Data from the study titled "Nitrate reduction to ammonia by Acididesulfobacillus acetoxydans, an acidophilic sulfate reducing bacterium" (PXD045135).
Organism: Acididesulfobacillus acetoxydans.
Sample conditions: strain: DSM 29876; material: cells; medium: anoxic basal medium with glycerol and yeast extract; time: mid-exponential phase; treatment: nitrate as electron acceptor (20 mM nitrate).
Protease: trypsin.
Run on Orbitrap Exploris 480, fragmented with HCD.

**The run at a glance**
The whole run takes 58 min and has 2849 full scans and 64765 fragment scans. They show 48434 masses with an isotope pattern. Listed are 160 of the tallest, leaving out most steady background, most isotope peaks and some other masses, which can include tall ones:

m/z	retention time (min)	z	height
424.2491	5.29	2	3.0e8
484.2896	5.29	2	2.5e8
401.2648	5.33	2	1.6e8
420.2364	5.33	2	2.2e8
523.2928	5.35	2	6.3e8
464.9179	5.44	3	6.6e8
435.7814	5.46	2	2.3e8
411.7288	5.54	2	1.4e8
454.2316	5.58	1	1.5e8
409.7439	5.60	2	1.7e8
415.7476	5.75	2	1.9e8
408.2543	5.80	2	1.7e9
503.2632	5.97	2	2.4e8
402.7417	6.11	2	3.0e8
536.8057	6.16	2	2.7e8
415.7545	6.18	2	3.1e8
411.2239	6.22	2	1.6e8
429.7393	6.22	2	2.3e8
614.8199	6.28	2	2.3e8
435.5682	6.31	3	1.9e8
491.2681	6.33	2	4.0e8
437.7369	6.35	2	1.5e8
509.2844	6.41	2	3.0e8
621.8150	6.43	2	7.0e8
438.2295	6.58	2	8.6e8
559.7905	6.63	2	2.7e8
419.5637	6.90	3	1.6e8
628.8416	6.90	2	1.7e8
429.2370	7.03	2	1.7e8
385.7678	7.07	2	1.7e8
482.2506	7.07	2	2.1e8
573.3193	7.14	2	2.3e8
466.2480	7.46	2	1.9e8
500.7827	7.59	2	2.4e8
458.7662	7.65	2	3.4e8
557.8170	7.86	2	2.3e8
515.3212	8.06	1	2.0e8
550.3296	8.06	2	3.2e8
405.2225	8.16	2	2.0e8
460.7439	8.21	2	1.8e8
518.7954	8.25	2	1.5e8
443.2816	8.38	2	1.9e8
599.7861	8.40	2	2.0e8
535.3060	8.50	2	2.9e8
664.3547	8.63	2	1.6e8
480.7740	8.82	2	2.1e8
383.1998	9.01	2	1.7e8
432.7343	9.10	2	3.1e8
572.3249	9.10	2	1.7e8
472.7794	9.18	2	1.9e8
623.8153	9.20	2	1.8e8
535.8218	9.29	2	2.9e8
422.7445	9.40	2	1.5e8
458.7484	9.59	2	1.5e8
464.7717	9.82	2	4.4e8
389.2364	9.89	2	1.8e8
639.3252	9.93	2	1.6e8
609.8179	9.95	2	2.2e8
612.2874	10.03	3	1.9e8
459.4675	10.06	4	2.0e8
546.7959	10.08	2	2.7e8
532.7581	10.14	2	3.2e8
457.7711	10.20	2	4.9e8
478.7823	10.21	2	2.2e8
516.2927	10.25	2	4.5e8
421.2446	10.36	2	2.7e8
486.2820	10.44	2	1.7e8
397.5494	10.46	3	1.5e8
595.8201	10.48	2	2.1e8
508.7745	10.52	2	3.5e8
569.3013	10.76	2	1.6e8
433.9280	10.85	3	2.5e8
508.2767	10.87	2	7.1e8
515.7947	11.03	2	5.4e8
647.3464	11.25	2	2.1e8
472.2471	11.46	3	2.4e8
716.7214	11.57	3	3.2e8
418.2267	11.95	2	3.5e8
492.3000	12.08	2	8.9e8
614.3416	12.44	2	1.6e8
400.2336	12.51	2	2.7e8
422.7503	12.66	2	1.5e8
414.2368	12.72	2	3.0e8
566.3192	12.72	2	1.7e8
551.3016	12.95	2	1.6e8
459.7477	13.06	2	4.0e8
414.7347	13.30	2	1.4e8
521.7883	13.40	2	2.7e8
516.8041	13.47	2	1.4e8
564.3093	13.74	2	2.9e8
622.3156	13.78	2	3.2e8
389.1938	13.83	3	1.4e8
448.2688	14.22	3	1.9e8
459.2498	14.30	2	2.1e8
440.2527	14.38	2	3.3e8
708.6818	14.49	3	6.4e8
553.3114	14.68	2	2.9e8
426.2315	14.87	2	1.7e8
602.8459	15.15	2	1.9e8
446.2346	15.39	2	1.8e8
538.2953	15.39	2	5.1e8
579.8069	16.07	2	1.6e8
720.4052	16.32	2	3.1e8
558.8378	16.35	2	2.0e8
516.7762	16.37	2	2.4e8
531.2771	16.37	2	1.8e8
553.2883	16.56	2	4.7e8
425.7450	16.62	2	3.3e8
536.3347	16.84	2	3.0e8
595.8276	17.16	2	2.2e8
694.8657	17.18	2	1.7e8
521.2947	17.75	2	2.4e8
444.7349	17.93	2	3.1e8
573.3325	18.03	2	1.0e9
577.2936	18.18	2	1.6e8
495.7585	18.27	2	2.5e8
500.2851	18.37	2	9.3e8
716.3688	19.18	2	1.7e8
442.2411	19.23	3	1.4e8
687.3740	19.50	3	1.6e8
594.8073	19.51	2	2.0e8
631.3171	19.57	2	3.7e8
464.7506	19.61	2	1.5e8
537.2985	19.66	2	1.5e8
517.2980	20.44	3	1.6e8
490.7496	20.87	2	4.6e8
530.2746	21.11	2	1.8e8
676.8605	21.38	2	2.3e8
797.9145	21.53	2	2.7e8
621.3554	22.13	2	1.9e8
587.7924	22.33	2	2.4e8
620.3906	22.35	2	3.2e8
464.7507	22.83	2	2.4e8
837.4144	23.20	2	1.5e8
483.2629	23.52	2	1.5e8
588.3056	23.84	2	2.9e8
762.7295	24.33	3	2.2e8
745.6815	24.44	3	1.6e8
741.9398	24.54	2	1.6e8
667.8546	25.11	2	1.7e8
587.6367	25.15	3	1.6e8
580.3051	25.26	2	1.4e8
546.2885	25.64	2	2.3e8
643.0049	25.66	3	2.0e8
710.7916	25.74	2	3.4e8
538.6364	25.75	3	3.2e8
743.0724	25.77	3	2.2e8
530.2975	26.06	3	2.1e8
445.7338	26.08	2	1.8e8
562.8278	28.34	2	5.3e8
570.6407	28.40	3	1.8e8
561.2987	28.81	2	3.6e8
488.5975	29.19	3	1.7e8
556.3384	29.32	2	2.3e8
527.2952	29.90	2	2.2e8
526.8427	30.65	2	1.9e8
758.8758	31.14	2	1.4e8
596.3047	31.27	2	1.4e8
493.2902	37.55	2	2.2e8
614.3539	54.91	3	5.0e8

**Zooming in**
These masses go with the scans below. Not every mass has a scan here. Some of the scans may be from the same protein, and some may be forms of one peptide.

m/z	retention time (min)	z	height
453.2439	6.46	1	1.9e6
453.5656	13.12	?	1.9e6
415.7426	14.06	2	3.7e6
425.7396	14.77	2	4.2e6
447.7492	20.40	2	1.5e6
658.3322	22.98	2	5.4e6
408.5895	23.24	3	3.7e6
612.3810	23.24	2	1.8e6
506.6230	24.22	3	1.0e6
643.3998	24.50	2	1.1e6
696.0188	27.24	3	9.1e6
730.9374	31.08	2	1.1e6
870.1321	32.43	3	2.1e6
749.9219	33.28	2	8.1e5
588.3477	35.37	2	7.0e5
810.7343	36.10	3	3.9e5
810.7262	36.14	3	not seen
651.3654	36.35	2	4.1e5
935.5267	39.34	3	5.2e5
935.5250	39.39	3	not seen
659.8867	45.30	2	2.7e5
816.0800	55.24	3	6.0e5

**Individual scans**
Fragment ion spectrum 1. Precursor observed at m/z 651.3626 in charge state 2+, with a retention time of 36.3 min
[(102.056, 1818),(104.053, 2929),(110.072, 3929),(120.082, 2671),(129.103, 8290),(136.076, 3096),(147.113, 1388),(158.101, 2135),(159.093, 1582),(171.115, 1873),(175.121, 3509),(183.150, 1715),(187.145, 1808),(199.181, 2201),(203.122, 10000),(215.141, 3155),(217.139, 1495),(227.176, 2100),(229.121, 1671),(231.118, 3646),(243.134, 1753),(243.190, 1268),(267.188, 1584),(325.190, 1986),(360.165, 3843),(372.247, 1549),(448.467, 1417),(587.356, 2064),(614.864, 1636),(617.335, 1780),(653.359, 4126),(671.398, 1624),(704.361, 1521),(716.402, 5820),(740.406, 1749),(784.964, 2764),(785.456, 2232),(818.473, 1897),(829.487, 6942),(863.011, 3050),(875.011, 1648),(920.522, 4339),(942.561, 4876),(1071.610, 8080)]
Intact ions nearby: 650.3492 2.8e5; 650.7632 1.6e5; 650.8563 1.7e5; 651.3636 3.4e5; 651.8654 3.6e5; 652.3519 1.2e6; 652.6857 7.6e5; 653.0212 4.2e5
What each peak is: 102.056 imm E, 104.053 imm M, 175.121 y1, 203.122 a2, 231.118 b2, 360.165 b3, 587.356 y5, 716.402 y6, 829.487 y7, 942.561 y8, 1071.610 y9
Peptide: MVEILELEGLR, probability 0.99
Protein: D-lysine 5,6-aminomutase alpha subunit (DEACI_2074, A0A8S0W384)

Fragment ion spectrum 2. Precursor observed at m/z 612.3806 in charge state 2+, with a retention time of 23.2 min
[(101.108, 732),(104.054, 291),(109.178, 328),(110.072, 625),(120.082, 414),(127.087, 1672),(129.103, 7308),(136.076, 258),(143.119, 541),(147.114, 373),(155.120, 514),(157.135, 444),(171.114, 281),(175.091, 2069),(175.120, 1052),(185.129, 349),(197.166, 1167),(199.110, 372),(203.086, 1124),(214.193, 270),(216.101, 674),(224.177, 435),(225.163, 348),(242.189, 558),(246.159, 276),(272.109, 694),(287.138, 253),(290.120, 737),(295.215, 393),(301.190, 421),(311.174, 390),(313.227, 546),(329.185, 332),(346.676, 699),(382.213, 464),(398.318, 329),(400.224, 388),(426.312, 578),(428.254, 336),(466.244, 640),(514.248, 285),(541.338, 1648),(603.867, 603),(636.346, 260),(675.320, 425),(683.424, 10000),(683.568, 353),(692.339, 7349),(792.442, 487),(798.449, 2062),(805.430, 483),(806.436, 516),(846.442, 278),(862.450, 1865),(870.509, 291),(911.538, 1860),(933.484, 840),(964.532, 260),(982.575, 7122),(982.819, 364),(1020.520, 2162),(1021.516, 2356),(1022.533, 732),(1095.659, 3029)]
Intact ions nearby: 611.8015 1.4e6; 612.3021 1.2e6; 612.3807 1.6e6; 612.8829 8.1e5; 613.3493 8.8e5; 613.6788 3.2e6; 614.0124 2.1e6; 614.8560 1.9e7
What each peak is: 101.108 a1, 157.135 internal LA-CO, 175.120 y1, 185.129 internal LA, 214.193 a2, 224.177 b2-H2O, 225.163 b2-NH3, 242.189 b2, 246.159 y2, 295.215 b3-H2O, 313.227 b3, 398.318 a4, 426.312 b4, 541.338 b5, 603.867 prec-NH3(2+), 683.424 y6, 798.449 y7, 911.538 y8, 982.575 y9, 1095.659 y10
Peptide: KLALDPNLIAR, probability 0.99
Protein: D-lysine 5,6-aminomutase alpha subunit (DEACI_2074, A0A8S0W384)
Apparently also in the isolation window: AMSAGLPESFGR, charge 2, m/z 611.80; its peaks: 203.086 b2, 290.120 b3, 466.244 y4, 692.339 y6, 805.430 y7, 862.450 y8, 933.484 y9, 1020.520 y10

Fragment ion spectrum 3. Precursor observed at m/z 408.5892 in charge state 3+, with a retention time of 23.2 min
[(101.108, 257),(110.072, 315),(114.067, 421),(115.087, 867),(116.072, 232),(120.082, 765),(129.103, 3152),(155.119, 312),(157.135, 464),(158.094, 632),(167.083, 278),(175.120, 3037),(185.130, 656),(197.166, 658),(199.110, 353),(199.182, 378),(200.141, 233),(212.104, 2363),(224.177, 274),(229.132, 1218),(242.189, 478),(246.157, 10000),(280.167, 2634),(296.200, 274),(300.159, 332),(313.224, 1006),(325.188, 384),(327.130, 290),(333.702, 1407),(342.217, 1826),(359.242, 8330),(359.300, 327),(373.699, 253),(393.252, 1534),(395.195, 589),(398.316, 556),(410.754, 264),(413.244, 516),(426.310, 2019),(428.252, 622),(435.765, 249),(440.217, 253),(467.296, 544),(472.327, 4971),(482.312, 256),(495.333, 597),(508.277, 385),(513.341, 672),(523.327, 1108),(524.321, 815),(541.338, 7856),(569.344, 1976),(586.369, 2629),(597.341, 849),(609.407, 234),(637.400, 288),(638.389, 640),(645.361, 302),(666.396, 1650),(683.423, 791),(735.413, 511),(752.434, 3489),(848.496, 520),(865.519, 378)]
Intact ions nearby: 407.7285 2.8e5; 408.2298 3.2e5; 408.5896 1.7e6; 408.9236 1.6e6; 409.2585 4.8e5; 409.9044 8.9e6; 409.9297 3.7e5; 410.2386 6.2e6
Same neutral mass as scan 2, at another charge and at about the same time. Recurring here: scan 2's b2, b3, b4, b5, y1, y2 and y6.
What each peak is: 101.108 a1, 157.135 internal LA-CO, 158.094 y1-NH3, 175.120 y1, 185.130 internal LA, 212.104 internal PN, 224.177 b2-H2O, 229.132 y2-NH3, 242.189 b2, 246.157 y2, 296.200 b3-NH3, 300.159 internal ALD, 313.224 b3, 325.188 internal PNL, 327.130 internal DPN, 333.702 y6-NH3(2+), 342.217 y6(2+), 359.242 y3, 398.316 a4, 413.244 internal LALD, 426.310 b4, 440.217 internal LDPN, 472.327 y4, 513.341 a5, 523.327 b5-H2O, 541.338 b5, 569.344 y5-NH3, 586.369 y5, 638.389 b6, 666.396 y6-NH3, 683.423 y6, 735.413 b7-NH3, 752.434 b7, 848.496 b8-NH3, 865.519 b8
Peptide: KLALDPNLIAR, probability 0.99
Protein: D-lysine 5,6-aminomutase alpha subunit (DEACI_2074, A0A8S0W384)

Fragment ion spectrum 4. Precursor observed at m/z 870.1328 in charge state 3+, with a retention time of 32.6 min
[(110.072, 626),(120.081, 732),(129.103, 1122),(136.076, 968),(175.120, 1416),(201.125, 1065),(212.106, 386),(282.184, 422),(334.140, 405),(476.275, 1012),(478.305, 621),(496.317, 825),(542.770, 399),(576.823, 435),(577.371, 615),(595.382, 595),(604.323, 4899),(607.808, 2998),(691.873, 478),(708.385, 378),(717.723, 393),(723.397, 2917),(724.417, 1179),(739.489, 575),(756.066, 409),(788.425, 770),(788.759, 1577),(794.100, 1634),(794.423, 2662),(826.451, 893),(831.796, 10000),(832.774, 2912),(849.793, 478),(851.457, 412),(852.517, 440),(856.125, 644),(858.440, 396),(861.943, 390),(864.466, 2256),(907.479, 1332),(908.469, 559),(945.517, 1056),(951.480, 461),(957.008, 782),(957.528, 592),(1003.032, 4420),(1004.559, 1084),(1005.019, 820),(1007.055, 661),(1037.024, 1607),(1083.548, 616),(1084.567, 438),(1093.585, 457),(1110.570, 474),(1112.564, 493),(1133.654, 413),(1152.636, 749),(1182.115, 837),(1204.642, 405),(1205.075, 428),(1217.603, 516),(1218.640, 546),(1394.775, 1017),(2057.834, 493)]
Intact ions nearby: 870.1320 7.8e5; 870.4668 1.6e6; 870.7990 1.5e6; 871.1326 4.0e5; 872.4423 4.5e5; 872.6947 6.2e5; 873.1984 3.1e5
What each peak is: 120.081 imm F, 175.120 y1, 201.125 a2, 576.823 b10(2+), 604.323 y6, 607.808 y11(2+), 907.479 y16(2+), 945.517 b16(2+), 957.008 y17(2+), 1003.032 b17(2+), 1083.548 y10-NH3, 1152.636 b10, 1182.115 b21(2+), 1394.775 b12
Peptide: DIPDRVVPIFIENPQRDGPFGAR, probability 0.90
Protein: 4-hydroxybenzoyl-CoA reductase subunit alpha (DEACI_1597, A0A8S0WN18)

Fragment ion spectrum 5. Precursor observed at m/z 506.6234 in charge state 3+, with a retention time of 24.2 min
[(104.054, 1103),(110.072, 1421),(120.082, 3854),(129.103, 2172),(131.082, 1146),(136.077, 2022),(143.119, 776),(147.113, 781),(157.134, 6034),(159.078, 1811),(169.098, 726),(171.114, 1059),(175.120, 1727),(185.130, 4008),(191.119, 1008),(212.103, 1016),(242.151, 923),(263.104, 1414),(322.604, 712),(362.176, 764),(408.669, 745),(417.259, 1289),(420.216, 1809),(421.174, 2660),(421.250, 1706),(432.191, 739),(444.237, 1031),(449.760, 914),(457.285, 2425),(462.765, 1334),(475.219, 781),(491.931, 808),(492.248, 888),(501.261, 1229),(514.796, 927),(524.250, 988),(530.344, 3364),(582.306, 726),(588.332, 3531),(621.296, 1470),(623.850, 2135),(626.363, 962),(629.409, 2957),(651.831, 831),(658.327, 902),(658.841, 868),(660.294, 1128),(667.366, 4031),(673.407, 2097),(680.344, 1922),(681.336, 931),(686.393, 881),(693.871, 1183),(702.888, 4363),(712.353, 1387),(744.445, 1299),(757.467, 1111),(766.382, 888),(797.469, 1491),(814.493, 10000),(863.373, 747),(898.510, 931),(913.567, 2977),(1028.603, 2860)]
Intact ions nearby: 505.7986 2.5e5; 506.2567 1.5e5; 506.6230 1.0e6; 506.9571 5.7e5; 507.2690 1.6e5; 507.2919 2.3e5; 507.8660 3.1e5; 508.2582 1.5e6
What each peak is: 120.082 imm F, 129.103 y1-H2O, 131.082 internal AS-CO, 147.113 y1, 157.134 a2, 159.078 internal AS, 185.130 b2, 263.104 internal FD, 362.176 internal FDV, 417.259 y3, 421.174 internal SAFD, 457.285 y8(2+), 514.796 y9(2+), 530.344 y4, 588.332 y10(2+), 623.850 y11(2+), 629.409 y5, 658.841 y12-NH3(2+), 667.366 y12(2+), 693.871 y13-H2O(2+), 702.888 y13(2+), 757.467 y6, 797.469 y7-NH3, 814.493 y7, 913.567 y8, 1028.603 y9
Peptide: IASAFDVGQVINRK, probability 0.99
Protein: 4-hydroxybenzoyl-CoA reductase subunit alpha (DEACI_1597, A0A8S0WN18)

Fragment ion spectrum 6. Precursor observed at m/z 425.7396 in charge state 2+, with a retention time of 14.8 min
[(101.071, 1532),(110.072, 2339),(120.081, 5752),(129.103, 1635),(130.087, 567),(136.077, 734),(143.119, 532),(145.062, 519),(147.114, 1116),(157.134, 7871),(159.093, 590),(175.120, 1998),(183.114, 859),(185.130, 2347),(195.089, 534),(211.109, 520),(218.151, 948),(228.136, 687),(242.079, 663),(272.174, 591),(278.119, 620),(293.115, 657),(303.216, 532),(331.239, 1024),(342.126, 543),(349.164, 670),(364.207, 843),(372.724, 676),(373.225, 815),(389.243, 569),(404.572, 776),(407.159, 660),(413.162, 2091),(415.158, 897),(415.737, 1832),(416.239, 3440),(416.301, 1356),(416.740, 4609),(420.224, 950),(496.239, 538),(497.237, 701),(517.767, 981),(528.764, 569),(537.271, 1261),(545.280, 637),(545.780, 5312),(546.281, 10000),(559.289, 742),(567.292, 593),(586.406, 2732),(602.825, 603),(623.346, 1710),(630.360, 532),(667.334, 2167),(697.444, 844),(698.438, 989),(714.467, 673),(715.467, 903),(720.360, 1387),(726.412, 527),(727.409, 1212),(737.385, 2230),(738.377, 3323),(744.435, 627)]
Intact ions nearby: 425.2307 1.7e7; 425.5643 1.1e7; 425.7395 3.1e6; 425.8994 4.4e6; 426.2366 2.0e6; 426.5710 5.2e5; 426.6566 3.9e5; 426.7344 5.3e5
What each peak is: 129.103 y1-H2O, 130.087 y1-NH3, 136.077 imm Y, 147.114 y1, 211.109 b2-NH3, 218.151 y2, 228.136 b2, 331.239 y3, 416.740 prec-H2O(2+), 623.346 y5, 720.360 y6-NH3, 737.385 y6
Peptide: LNYELAK, probability 0.95
Protein: D-lysine 5,6-aminomutase alpha subunit (DEACI_2074, A0A8S0W384)
Apparently also in the isolation window: HGM(+15.99)AFQGLLKR, charge 3, m/z 425.23; its peaks: 175.120 y1, 195.089 b2, 303.216 y2, 342.126 b3, 413.162 b4, 416.301 y3, 586.406 y5, 714.467 y6

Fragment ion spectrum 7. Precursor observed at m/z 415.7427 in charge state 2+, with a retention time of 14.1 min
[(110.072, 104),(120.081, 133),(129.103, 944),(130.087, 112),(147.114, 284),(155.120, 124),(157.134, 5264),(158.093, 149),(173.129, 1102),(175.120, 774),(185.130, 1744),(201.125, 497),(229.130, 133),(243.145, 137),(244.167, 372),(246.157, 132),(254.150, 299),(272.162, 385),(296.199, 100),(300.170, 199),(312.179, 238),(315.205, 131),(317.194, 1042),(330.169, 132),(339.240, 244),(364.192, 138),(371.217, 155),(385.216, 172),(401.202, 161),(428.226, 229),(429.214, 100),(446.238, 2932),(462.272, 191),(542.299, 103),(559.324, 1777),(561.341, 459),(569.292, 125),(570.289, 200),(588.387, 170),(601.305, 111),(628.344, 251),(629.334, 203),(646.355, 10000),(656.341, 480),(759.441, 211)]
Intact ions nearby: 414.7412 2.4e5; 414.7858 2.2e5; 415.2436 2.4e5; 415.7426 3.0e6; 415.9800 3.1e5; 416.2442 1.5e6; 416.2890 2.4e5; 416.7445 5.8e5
What each peak is: 157.134 a2, 158.093 y1-NH3, 173.129 internal LS-CO, 175.120 y1, 185.130 b2, 201.125 internal LS, 229.130 y2-NH3, 244.167 a3, 246.157 y2, 254.150 b3-H2O, 272.162 b3, 300.170 y3-NH3, 317.194 y3, 330.169 internal SLE, 371.217 y7-H2O(2+), 401.202 internal SLEA, 428.226 y4-H2O, 429.214 y4-NH3, 446.238 y4, 542.299 y5-NH3, 559.324 y5, 628.344 y6-H2O, 629.334 y6-NH3, 646.355 y6, 759.441 y7
Peptide: ALSLEAAR, probability 0.99
Protein: D-lysine 5,6-aminomutase alpha subunit (DEACI_2074, A0A8S0W384)

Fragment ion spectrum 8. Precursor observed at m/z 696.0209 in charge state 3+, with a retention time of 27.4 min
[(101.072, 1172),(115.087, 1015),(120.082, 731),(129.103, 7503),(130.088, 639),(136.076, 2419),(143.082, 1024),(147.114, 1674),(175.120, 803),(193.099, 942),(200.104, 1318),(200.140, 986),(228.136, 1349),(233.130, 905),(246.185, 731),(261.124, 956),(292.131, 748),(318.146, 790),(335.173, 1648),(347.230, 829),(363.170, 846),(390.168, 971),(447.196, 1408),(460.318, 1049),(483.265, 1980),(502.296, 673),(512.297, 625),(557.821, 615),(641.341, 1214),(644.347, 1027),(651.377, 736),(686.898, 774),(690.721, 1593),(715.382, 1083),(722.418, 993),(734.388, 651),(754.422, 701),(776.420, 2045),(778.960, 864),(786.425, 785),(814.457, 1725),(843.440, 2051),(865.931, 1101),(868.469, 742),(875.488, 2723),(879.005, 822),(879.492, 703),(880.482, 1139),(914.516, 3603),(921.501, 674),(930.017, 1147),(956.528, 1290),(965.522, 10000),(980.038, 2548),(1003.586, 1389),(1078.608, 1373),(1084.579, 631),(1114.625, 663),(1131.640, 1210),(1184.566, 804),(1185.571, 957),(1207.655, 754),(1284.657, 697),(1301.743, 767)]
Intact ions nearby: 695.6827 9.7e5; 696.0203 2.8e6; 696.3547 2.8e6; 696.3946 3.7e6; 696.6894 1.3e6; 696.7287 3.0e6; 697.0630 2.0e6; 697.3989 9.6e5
What each peak is: 115.087 a2, 136.076 imm Y, 143.082 b2, 175.120 y1, 200.104 b3, 292.131 internal AGY, 318.146 internal GPY, 335.173 a4, 363.170 b4, 390.168 internal PYE, 483.265 y8(2+), 512.297 y4, 641.341 y5, 734.388 y12(2+), 754.422 y6, 868.469 y7, 965.522 y8, 1078.608 y9, 1207.655 y10
Peptide: AAGYAGAGPYEIPNIELHSR, probability 0.99
Protein: 4-hydroxybenzoyl-CoA reductase subunit alpha (DEACI_1597, A0A8S0WN18)
Apparently also in the isolation window: KMAEAIAAGIQKVNSDITVK, charge 3, m/z 696.39; its peaks: 147.114 y1, 246.185 y2, 347.230 y3, 460.318 y4, 644.347 b6, 715.382 b7, 776.420 y7, 786.425 b8, 843.440 b9, 875.488 y8, 956.528 b10, 1003.586 y9, 1131.640 y10, 1301.743 y12

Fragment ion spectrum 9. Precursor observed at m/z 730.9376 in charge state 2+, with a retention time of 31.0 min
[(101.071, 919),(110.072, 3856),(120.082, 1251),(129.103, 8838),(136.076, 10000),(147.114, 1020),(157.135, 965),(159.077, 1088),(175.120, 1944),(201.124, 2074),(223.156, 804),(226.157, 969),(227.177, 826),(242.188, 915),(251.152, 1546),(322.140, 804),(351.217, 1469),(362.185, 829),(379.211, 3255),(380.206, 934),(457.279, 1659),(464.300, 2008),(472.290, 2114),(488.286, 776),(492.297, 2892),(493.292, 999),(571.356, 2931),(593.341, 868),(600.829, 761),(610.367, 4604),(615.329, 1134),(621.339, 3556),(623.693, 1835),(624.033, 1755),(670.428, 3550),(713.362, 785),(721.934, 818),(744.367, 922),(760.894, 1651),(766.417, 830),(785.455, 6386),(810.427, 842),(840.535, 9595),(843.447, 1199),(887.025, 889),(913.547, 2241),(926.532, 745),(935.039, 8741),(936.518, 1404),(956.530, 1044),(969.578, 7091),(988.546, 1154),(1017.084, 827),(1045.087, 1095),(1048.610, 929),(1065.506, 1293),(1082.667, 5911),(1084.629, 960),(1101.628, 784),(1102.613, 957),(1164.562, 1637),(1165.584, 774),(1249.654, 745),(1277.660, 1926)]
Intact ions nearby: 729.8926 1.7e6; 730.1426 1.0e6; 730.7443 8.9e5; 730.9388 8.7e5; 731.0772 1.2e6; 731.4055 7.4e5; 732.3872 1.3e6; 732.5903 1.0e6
What each peak is: 101.071 a2, 110.072 imm H, 175.120 y1, 351.217 a4, 379.211 b4, 457.279 y4-NH3, 464.300 a5, 492.297 b5, 593.341 a6, 610.367 y11(2+), 621.339 b6, 721.934 prec-H2O(2+), 840.535 y8, 969.578 y9, 1082.667 y10
Peptide: AGIHLEPLGVVLSR, probability 0.90
Protein: 4-hydroxybenzoyl-CoA reductase subunit alpha (DEACI_1597, A0A8S0WN18)

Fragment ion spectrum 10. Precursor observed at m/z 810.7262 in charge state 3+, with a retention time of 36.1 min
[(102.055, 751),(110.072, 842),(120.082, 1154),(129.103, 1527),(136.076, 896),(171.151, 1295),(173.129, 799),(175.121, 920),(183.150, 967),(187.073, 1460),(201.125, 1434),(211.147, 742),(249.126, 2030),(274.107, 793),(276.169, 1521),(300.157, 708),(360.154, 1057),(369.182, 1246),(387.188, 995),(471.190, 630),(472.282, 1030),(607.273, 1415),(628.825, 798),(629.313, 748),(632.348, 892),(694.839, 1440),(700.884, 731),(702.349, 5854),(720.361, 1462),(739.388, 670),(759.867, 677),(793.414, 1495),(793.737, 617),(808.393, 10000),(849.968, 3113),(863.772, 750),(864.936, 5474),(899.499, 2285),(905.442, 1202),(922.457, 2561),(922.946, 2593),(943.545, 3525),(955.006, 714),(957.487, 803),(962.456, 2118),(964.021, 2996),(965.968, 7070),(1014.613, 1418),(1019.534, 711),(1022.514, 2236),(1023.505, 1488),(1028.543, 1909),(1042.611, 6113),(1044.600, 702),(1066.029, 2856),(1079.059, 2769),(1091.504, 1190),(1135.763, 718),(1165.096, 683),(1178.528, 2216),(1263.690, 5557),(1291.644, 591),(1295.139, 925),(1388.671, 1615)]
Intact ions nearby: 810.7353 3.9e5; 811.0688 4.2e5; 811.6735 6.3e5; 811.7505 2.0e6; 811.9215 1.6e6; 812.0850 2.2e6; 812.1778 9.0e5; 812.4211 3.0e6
What each peak is: 102.055 imm E, 120.082 imm F, 175.121 y1, 187.073 b2, 300.157 b3, 369.182 b4-H2O, 387.188 b4, 628.825 y11(2+), 702.349 y12(2+), 759.867 y13(2+), 808.393 y14(2+), 864.936 y15(2+), 922.457 y16(2+), 965.968 y17(2+), 1022.514 y18(2+), 1066.029 y19(2+)
Peptide: GELSLSDLPDFPAAEVEEEARR, probability 0.90
Protein: D-lysine 5,6-aminomutase alpha subunit (DEACI_2074, A0A8S0W384)
Apparently also in the isolation window: VLVRVDFNVPLSEGGQITDDTR, charge 3, m/z 810.77; its peaks: 276.169 y2, 607.273 y5, 720.361 y6, 905.442 y8, 943.545 b8, 962.456 y9, 1042.611 b9, 1091.504 y10, 1388.671 y13

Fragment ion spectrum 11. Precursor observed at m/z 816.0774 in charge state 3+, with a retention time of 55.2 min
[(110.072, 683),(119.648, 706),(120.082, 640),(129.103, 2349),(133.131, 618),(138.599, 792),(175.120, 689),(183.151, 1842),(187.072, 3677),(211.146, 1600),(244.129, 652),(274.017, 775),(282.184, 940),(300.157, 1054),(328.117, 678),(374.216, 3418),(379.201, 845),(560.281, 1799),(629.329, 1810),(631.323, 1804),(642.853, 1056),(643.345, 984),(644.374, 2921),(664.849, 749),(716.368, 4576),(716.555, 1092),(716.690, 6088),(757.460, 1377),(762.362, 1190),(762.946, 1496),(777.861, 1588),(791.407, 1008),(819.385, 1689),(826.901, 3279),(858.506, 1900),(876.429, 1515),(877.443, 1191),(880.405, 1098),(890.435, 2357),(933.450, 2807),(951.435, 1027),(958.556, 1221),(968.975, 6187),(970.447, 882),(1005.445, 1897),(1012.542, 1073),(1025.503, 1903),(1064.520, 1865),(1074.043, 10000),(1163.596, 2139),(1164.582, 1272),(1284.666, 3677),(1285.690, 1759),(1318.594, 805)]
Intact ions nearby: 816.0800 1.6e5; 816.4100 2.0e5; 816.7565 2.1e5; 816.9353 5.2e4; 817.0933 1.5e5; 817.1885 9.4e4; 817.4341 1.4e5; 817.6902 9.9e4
What each peak is: 175.120 y1, 183.151 internal IP-CO, 187.072 b2, 211.146 internal IP, 282.184 internal PLA, 300.157 b3, 374.216 y4, 379.201 b4-H2O, 560.281 y6, 631.323 y7, 762.362 y8, 819.385 y9, 826.901 y17(2+), 876.429 y18(2+), 890.435 y10, 933.450 y19(2+), 968.975 y20(2+), 1005.445 y11, 1025.503 y21(2+), 1074.043 y22(2+)
Peptide: EGIPLANVVVDALQDAGMAADGAAR with a sodium ion in place of a proton (+21.982 Da); the site is not settled, probability 0.90
Protein: D-lysine 5,6-aminomutase alpha subunit (DEACI_2074, A0A8S0W384)

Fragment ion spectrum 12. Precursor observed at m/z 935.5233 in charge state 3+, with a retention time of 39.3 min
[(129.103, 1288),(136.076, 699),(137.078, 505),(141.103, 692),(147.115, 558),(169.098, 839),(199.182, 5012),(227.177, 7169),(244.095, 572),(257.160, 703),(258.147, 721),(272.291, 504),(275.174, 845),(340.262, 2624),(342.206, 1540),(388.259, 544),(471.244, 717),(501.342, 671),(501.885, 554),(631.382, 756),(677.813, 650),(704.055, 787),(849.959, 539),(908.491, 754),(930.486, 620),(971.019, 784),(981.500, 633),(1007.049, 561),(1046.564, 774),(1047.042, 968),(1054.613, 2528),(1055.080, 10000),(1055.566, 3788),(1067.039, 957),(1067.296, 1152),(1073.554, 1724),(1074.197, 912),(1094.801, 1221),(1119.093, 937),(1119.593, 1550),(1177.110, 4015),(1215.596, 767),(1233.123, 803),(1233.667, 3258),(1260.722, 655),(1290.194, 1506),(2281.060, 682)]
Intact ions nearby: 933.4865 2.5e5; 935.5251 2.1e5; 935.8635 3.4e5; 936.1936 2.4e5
What each peak is: 129.103 y1-H2O, 147.115 y1, 199.182 a2, 227.177 b2, 257.160 y2-H2O, 258.147 y2-NH3, 275.174 y2, 340.262 b3, 342.206 internal LLD, 388.259 y3, 501.342 y4, 849.959 y14(2+), 1119.093 y20(2+), 1119.593 y20(2+)+i
Peptide: LLLLDEPAAGLNQDEKNQLVELIQK, probability 0.90
Protein: ABC transporter (DEACI_1617, A0A8S0WN26)

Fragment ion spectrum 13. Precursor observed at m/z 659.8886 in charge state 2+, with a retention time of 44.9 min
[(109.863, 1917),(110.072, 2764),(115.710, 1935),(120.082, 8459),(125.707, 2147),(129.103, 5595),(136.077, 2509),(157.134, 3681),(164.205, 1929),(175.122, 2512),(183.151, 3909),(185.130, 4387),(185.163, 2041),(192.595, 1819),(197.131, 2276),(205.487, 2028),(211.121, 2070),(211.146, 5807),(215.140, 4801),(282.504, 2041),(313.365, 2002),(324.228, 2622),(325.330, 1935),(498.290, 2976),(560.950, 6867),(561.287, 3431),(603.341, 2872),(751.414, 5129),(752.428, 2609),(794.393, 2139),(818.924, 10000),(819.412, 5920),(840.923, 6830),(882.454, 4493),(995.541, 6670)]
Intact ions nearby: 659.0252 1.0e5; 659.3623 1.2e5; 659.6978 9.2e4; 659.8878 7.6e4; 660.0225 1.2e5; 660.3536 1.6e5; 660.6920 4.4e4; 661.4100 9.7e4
What each peak is: 120.082 imm F, 175.122 y1, 183.151 a2, 211.146 b2, 324.228 b3, 603.341 y11(2+), 751.414 y7, 882.454 y8, 995.541 y9
Peptide: IPLLMSLATGFR, probability 0.99
Protein: Type I phosphodiesterase / nucleotide pyrophosphatase (DEACI_0140, A0A8S0X6W5)

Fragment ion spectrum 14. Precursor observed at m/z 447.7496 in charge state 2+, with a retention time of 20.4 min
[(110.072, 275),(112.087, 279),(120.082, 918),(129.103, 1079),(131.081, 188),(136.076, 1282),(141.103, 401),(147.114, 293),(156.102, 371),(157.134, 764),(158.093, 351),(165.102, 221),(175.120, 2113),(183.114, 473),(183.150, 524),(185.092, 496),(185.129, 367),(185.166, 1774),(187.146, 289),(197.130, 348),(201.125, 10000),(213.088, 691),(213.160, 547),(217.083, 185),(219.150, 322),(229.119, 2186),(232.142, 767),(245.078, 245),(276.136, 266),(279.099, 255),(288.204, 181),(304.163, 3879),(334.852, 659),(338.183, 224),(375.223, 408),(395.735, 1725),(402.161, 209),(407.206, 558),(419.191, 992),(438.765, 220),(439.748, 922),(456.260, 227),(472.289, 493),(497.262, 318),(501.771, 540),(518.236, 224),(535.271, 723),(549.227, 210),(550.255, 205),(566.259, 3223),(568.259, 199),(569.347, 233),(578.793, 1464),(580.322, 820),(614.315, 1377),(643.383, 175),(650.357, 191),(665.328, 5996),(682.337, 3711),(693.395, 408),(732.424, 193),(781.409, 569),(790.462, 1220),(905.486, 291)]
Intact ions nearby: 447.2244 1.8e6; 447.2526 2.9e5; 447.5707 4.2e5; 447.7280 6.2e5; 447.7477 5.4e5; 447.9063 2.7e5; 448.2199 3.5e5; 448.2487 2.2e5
What each peak is: 112.087 imm R-NH3, 120.082 imm F, 158.093 y1-NH3, 175.120 y1, 185.166 a2, 213.160 b2, 407.206 y3, 518.236 y4-NH3, 535.271 y4, 682.337 y5, 781.409 y6
Peptide: LVFQTMR, probability 0.98
Protein: D-lysine 5,6-aminomutase alpha subunit (DEACI_2074, A0A8S0W384)

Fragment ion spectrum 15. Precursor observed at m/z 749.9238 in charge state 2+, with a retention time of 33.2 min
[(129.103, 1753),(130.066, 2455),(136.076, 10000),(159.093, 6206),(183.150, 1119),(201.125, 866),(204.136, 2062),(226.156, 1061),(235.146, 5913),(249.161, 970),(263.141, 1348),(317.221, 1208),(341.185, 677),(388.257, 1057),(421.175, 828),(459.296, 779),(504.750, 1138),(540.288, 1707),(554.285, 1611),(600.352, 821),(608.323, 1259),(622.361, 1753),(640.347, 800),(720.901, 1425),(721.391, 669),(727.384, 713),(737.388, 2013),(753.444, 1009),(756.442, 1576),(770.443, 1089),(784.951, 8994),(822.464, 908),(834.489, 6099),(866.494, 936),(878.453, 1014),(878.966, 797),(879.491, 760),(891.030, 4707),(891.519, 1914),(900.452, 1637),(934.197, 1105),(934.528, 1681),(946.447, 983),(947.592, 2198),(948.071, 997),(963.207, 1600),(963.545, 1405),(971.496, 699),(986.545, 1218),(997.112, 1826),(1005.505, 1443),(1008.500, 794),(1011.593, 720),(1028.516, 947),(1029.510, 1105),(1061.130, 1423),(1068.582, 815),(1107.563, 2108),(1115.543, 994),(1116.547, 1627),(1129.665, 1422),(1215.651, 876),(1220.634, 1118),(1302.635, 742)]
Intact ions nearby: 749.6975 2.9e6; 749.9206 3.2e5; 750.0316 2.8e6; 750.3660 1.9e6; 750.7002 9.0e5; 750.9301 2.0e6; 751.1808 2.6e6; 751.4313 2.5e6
What each peak is: 600.352 y6, 608.323 y11(2+), 1005.505 y9, 1215.651 y11
Peptide: LGIPIEEFGPTAVR, probability 0.60
Protein: Activator of (R)-2-hydroxyglutaryl-CoA dehydratase (DEACI_2555, A0A8S0XY60), if the peptide is right
Apparently also in the isolation window: YVDDPKDLWSGAYDYAAIGK, charge 3, m/z 749.70; its peaks: 204.136 y2, 263.141 b2, 317.221 y3, 388.257 y4, 459.296 y5, 737.388 y7, 900.452 y8, 946.447 b8, 1115.543 y11

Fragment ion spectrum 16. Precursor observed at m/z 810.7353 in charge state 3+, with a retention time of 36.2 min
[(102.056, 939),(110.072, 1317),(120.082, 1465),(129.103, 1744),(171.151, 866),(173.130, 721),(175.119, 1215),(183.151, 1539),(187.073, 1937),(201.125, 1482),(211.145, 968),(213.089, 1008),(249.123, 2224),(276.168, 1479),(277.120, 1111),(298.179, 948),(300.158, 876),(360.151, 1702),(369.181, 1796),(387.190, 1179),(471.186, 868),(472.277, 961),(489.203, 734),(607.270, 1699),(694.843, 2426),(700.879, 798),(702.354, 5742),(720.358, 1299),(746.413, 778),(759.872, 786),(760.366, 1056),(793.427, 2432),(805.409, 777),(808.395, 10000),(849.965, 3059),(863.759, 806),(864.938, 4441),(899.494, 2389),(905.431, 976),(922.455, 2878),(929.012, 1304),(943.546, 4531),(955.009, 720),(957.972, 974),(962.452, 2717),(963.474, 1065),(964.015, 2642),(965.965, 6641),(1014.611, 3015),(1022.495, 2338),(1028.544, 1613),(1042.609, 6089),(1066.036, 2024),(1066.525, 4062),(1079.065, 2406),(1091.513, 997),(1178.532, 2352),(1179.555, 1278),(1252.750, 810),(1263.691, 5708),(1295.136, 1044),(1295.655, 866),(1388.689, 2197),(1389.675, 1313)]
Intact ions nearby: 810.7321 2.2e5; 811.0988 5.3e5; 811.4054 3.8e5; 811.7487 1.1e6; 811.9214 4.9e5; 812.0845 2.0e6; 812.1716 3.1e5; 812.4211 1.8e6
Same precursor as scan 10 and at about the same time. Shared peaks include scan 10's y12(2+), y13(2+), y14(2+), y15(2+), y16(2+), y17(2+), y18(2+) and y19(2+).
What each peak is: 102.056 imm E, 120.082 imm F, 175.119 y1, 187.073 b2, 300.158 b3, 369.181 b4-H2O, 387.190 b4, 702.354 y12(2+), 759.872 y13(2+), 808.395 y14(2+), 864.938 y15(2+), 922.455 y16(2+), 965.965 y17(2+), 1022.495 y18(2+), 1066.036 y19(2+)
Peptide: GELSLSDLPDFPAAEVEEEARR, probability 0.90
Protein: D-lysine 5,6-aminomutase alpha subunit (DEACI_2074, A0A8S0W384)
Apparently also in the isolation window: VLVRVDFNVPLSEGGQITDDTR, charge 3, m/z 810.77; its peaks: 276.168 y2, 607.270 y5, 720.358 y6, 943.546 b8, 1042.609 b9, 1178.532 y11, 1252.750 b11

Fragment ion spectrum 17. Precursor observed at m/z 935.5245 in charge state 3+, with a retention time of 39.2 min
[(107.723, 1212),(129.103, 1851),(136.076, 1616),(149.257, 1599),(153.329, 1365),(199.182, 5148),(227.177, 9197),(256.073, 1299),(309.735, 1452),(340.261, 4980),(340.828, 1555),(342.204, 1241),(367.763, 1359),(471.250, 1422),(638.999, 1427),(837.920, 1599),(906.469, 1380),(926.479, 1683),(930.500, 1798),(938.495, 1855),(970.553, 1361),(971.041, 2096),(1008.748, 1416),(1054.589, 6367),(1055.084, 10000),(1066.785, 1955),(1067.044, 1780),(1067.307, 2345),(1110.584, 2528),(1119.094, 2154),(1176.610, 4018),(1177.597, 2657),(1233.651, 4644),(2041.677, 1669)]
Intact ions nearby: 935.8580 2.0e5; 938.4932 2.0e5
The same precursor as scan 12 and at about the same time. Shared peaks include that scan's b2, b3 and y20(2+).
What each peak is: 129.103 y1-H2O, 199.182 a2, 227.177 b2, 340.261 b3, 342.204 internal LLD, 471.250 internal LLDE, 1054.589 y19(2+), 1055.084 y19(2+)+i, 1110.584 y20-NH3(2+), 1119.094 y20(2+), 1176.610 y21(2+)
Peptide: LLLLDEPAAGLNQDEKNQLVELIQK, probability 0.60
Protein: ABC transporter (DEACI_1617, A0A8S0WN26), if the peptide is right

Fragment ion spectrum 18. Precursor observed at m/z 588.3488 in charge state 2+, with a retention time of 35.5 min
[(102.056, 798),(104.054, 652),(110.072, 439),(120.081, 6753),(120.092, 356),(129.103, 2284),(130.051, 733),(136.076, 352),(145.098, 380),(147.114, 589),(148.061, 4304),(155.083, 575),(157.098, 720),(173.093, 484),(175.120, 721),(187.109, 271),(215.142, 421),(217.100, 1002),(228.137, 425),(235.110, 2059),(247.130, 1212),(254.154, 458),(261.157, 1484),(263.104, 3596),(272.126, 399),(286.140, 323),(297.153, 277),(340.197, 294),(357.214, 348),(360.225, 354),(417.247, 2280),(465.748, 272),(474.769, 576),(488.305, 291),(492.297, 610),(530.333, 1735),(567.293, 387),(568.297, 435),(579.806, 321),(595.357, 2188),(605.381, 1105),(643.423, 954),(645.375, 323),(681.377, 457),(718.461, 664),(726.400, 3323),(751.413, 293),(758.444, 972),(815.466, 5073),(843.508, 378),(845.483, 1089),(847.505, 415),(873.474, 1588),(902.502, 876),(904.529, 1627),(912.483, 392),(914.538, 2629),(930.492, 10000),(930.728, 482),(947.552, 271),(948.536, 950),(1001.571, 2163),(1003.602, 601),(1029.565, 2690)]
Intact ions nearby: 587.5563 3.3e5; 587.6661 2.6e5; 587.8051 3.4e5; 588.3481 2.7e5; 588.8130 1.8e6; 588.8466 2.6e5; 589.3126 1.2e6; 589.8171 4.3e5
What each peak is: 102.056 imm E, 120.081 imm F, 145.098 a2, 155.083 b2-H2O, 173.093 b2, 175.120 y1, 254.154 b3-H2O, 286.140 internal VGE, 492.297 y4, 605.381 y5, 718.461 y6, 847.505 y7, 904.529 y8, 1001.571 b10, 1003.602 y9
Peptide: ATVGEILFLGR, probability 0.99
Protein: ABC transporter (DEACI_1617, A0A8S0WN26)
Apparently also in the isolation window: FDVGDILGVGGK, charge 2, m/z 588.82; its peaks: 147.114 y1, 261.157 y3, 263.104 b2, 360.225 y4, 417.247 y5, 530.333 y6, 758.444 y8, 815.466 y9, 914.538 y10, 1029.565 y11

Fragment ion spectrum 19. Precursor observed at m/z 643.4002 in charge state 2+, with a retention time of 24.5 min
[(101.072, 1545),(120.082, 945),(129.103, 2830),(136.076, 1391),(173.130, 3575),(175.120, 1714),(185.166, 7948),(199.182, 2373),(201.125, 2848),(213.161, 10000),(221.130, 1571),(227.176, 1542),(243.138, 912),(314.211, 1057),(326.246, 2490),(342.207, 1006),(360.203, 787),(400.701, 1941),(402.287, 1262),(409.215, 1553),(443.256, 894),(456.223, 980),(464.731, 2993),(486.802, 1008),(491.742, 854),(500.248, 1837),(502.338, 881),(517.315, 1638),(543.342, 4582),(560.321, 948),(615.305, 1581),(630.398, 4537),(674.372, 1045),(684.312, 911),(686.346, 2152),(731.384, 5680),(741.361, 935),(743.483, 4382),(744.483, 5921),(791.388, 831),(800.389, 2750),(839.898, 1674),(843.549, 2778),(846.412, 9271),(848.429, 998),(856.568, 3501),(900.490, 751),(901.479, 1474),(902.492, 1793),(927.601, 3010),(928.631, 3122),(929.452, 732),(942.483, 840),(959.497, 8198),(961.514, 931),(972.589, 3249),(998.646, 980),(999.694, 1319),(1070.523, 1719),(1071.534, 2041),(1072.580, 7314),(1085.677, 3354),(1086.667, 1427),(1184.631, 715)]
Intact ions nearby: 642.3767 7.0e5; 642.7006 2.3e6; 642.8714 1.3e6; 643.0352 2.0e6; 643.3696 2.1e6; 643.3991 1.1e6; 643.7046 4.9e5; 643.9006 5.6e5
What each peak is: 173.130 a2, 175.120 y1, 201.125 b2, 314.211 b3, 342.207 internal LEV, 443.256 b4, 486.802 y8(2+), 502.338 y4, 543.342 y9(2+), 744.483 y6, 843.549 y7, 972.589 y8, 1085.677 y9
Peptide: SILEVNKLTLR, probability 0.99
Protein: ABC transporter (DEACI_1617, A0A8S0WN26)
Apparently also in the isolation window: IVILDGNSLANR, charge 2, m/z 642.87; its peaks: 213.161 b2, 326.246 b3, 360.203 y3, 560.321 y5, 731.384 y7, 846.412 y8, 959.497 y9, 1072.580 y10

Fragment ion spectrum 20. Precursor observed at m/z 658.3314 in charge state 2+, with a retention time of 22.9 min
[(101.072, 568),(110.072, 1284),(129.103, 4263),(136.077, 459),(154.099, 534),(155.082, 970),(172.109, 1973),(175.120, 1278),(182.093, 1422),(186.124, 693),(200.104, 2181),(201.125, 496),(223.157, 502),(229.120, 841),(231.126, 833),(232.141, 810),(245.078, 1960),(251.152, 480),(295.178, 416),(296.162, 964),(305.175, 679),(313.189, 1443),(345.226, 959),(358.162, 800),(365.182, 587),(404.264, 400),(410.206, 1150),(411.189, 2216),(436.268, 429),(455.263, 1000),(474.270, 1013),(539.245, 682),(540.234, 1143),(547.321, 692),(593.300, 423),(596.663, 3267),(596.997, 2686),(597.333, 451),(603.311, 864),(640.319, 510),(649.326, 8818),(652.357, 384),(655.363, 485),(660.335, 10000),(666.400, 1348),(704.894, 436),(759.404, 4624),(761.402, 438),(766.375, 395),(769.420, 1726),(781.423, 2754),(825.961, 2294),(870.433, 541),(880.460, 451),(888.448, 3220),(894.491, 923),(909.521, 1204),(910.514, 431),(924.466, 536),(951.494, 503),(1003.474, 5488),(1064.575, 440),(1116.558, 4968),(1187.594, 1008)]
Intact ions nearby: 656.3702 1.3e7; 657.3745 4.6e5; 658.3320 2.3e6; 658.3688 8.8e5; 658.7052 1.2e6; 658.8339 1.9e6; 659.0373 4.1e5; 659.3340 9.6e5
What each peak is: 101.072 a1, 172.109 a2, 175.120 y1, 182.093 b2-H2O, 200.104 b2, 201.125 internal LD-CO, 229.120 internal LD, 232.141 y2, 245.078 internal DE, 295.178 b3-H2O, 296.162 b3-NH3, 313.189 b3, 345.226 y3, 358.162 internal LDE, 410.206 b4-H2O, 411.189 b4-NH3, 474.270 y4, 539.245 b5-H2O, 540.234 b5-NH3, 603.311 y5, 649.326 prec-H2O(2+), 660.335 y6, 759.404 y7, 870.433 y8-H2O, 888.448 y8, 1003.474 y9, 1116.558 y10, 1187.594 y11
Peptide: QALDEVGEELGR, probability 0.99
Protein: D-lysine 5,6-aminomutase alpha subunit (DEACI_2074, A0A8S0W384)
Apparently also in the isolation window: GKHIEVTDALKDYVTKR, charge 3, m/z 658.36; its peaks: 186.124 b2, 404.264 y3, 436.268 b4, 666.400 y5, 781.423 y6, 880.460 b8, 909.521 y7, 951.494 b9, 1064.575 b10

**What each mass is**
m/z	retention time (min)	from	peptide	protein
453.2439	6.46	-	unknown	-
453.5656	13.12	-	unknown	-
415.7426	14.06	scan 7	ALSLEAAR	D-lysine 5,6-aminomutase alpha subunit (A0A8S0W384)
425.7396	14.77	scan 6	LNYELAK	D-lysine 5,6-aminomutase alpha subunit (A0A8S0W384)
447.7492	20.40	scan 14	LVFQTMR	D-lysine 5,6-aminomutase alpha subunit (A0A8S0W384)
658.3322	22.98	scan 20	QALDEVGEELGR	D-lysine 5,6-aminomutase alpha subunit (A0A8S0W384)
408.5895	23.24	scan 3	KLALDPNLIAR	D-lysine 5,6-aminomutase alpha subunit (A0A8S0W384)
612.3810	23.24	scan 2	KLALDPNLIAR	D-lysine 5,6-aminomutase alpha subunit (A0A8S0W384)
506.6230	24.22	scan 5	IASAFDVGQVINRK	4-hydroxybenzoyl-CoA reductase subunit alpha (A0A8S0WN18)
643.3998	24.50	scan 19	SILEVNKLTLR	ABC transporter (A0A8S0WN26)
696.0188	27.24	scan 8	AAGYAGAGPYEIPNIELHSR	4-hydroxybenzoyl-CoA reductase subunit alpha (A0A8S0WN18)
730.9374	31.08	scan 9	AGIHLEPLGVVLSR	4-hydroxybenzoyl-CoA reductase subunit alpha (A0A8S0WN18)
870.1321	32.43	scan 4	DIPDRVVPIFIENPQRDGPFGAR	4-hydroxybenzoyl-CoA reductase subunit alpha (A0A8S0WN18)
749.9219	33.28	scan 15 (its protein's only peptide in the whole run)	LGIPIEEFGPTAVR (uncertain)	Activator of (R)-2-hydroxyglutaryl-CoA dehydratase (A0A8S0XY60), if the peptide is right (rests on one peptide)
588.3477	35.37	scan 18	ATVGEILFLGR	ABC transporter (A0A8S0WN26)
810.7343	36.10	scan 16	GELSLSDLPDFPAAEVEEEARR	D-lysine 5,6-aminomutase alpha subunit (A0A8S0W384)
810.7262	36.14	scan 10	GELSLSDLPDFPAAEVEEEARR	D-lysine 5,6-aminomutase alpha subunit (A0A8S0W384)
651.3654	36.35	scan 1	MVEILELEGLR	D-lysine 5,6-aminomutase alpha subunit (A0A8S0W384)
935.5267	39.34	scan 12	LLLLDEPAAGLNQDEKNQLVELIQK	ABC transporter (A0A8S0WN26)
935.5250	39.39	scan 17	LLLLDEPAAGLNQDEKNQLVELIQK (uncertain)	ABC transporter (A0A8S0WN26), if the peptide is right
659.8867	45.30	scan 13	IPLLMSLATGFR	Type I phosphodiesterase / nucleotide pyrophosphatase (A0A8S0X6W5)
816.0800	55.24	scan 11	EGIPLANVVVDALQDAGMAADGAAR + a sodium ion in place of a proton (+21.982 Da) (site open)	D-lysine 5,6-aminomutase alpha subunit (A0A8S0W384)

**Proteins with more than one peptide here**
- Scans 1, 2, 3, 6, 7, 10, 11, 14, 16 and 20: 8 peptides of D-lysine 5,6-aminomutase alpha subunit (DEACI_2074, A0A8S0W384). These scans cover residues 9-19, 59-83, 106-127, 222-233, 426-440, 825-835 and 847-853 of its 886 residues.
- Scans 4, 5, 8 and 9: 4 peptides of 4-hydroxybenzoyl-CoA reductase subunit alpha (DEACI_1597, A0A8S0WN18). These scans cover residues 270-283, 347-366, 672-685 and 730-752 of its 797 residues.
- Scans 12, 18 and 19: 3 peptides of ABC transporter (DEACI_1617, A0A8S0WN26). These scans cover residues 2-12, 55-65 and 172-196 of its 256 residues. Scan 17 may belong here too.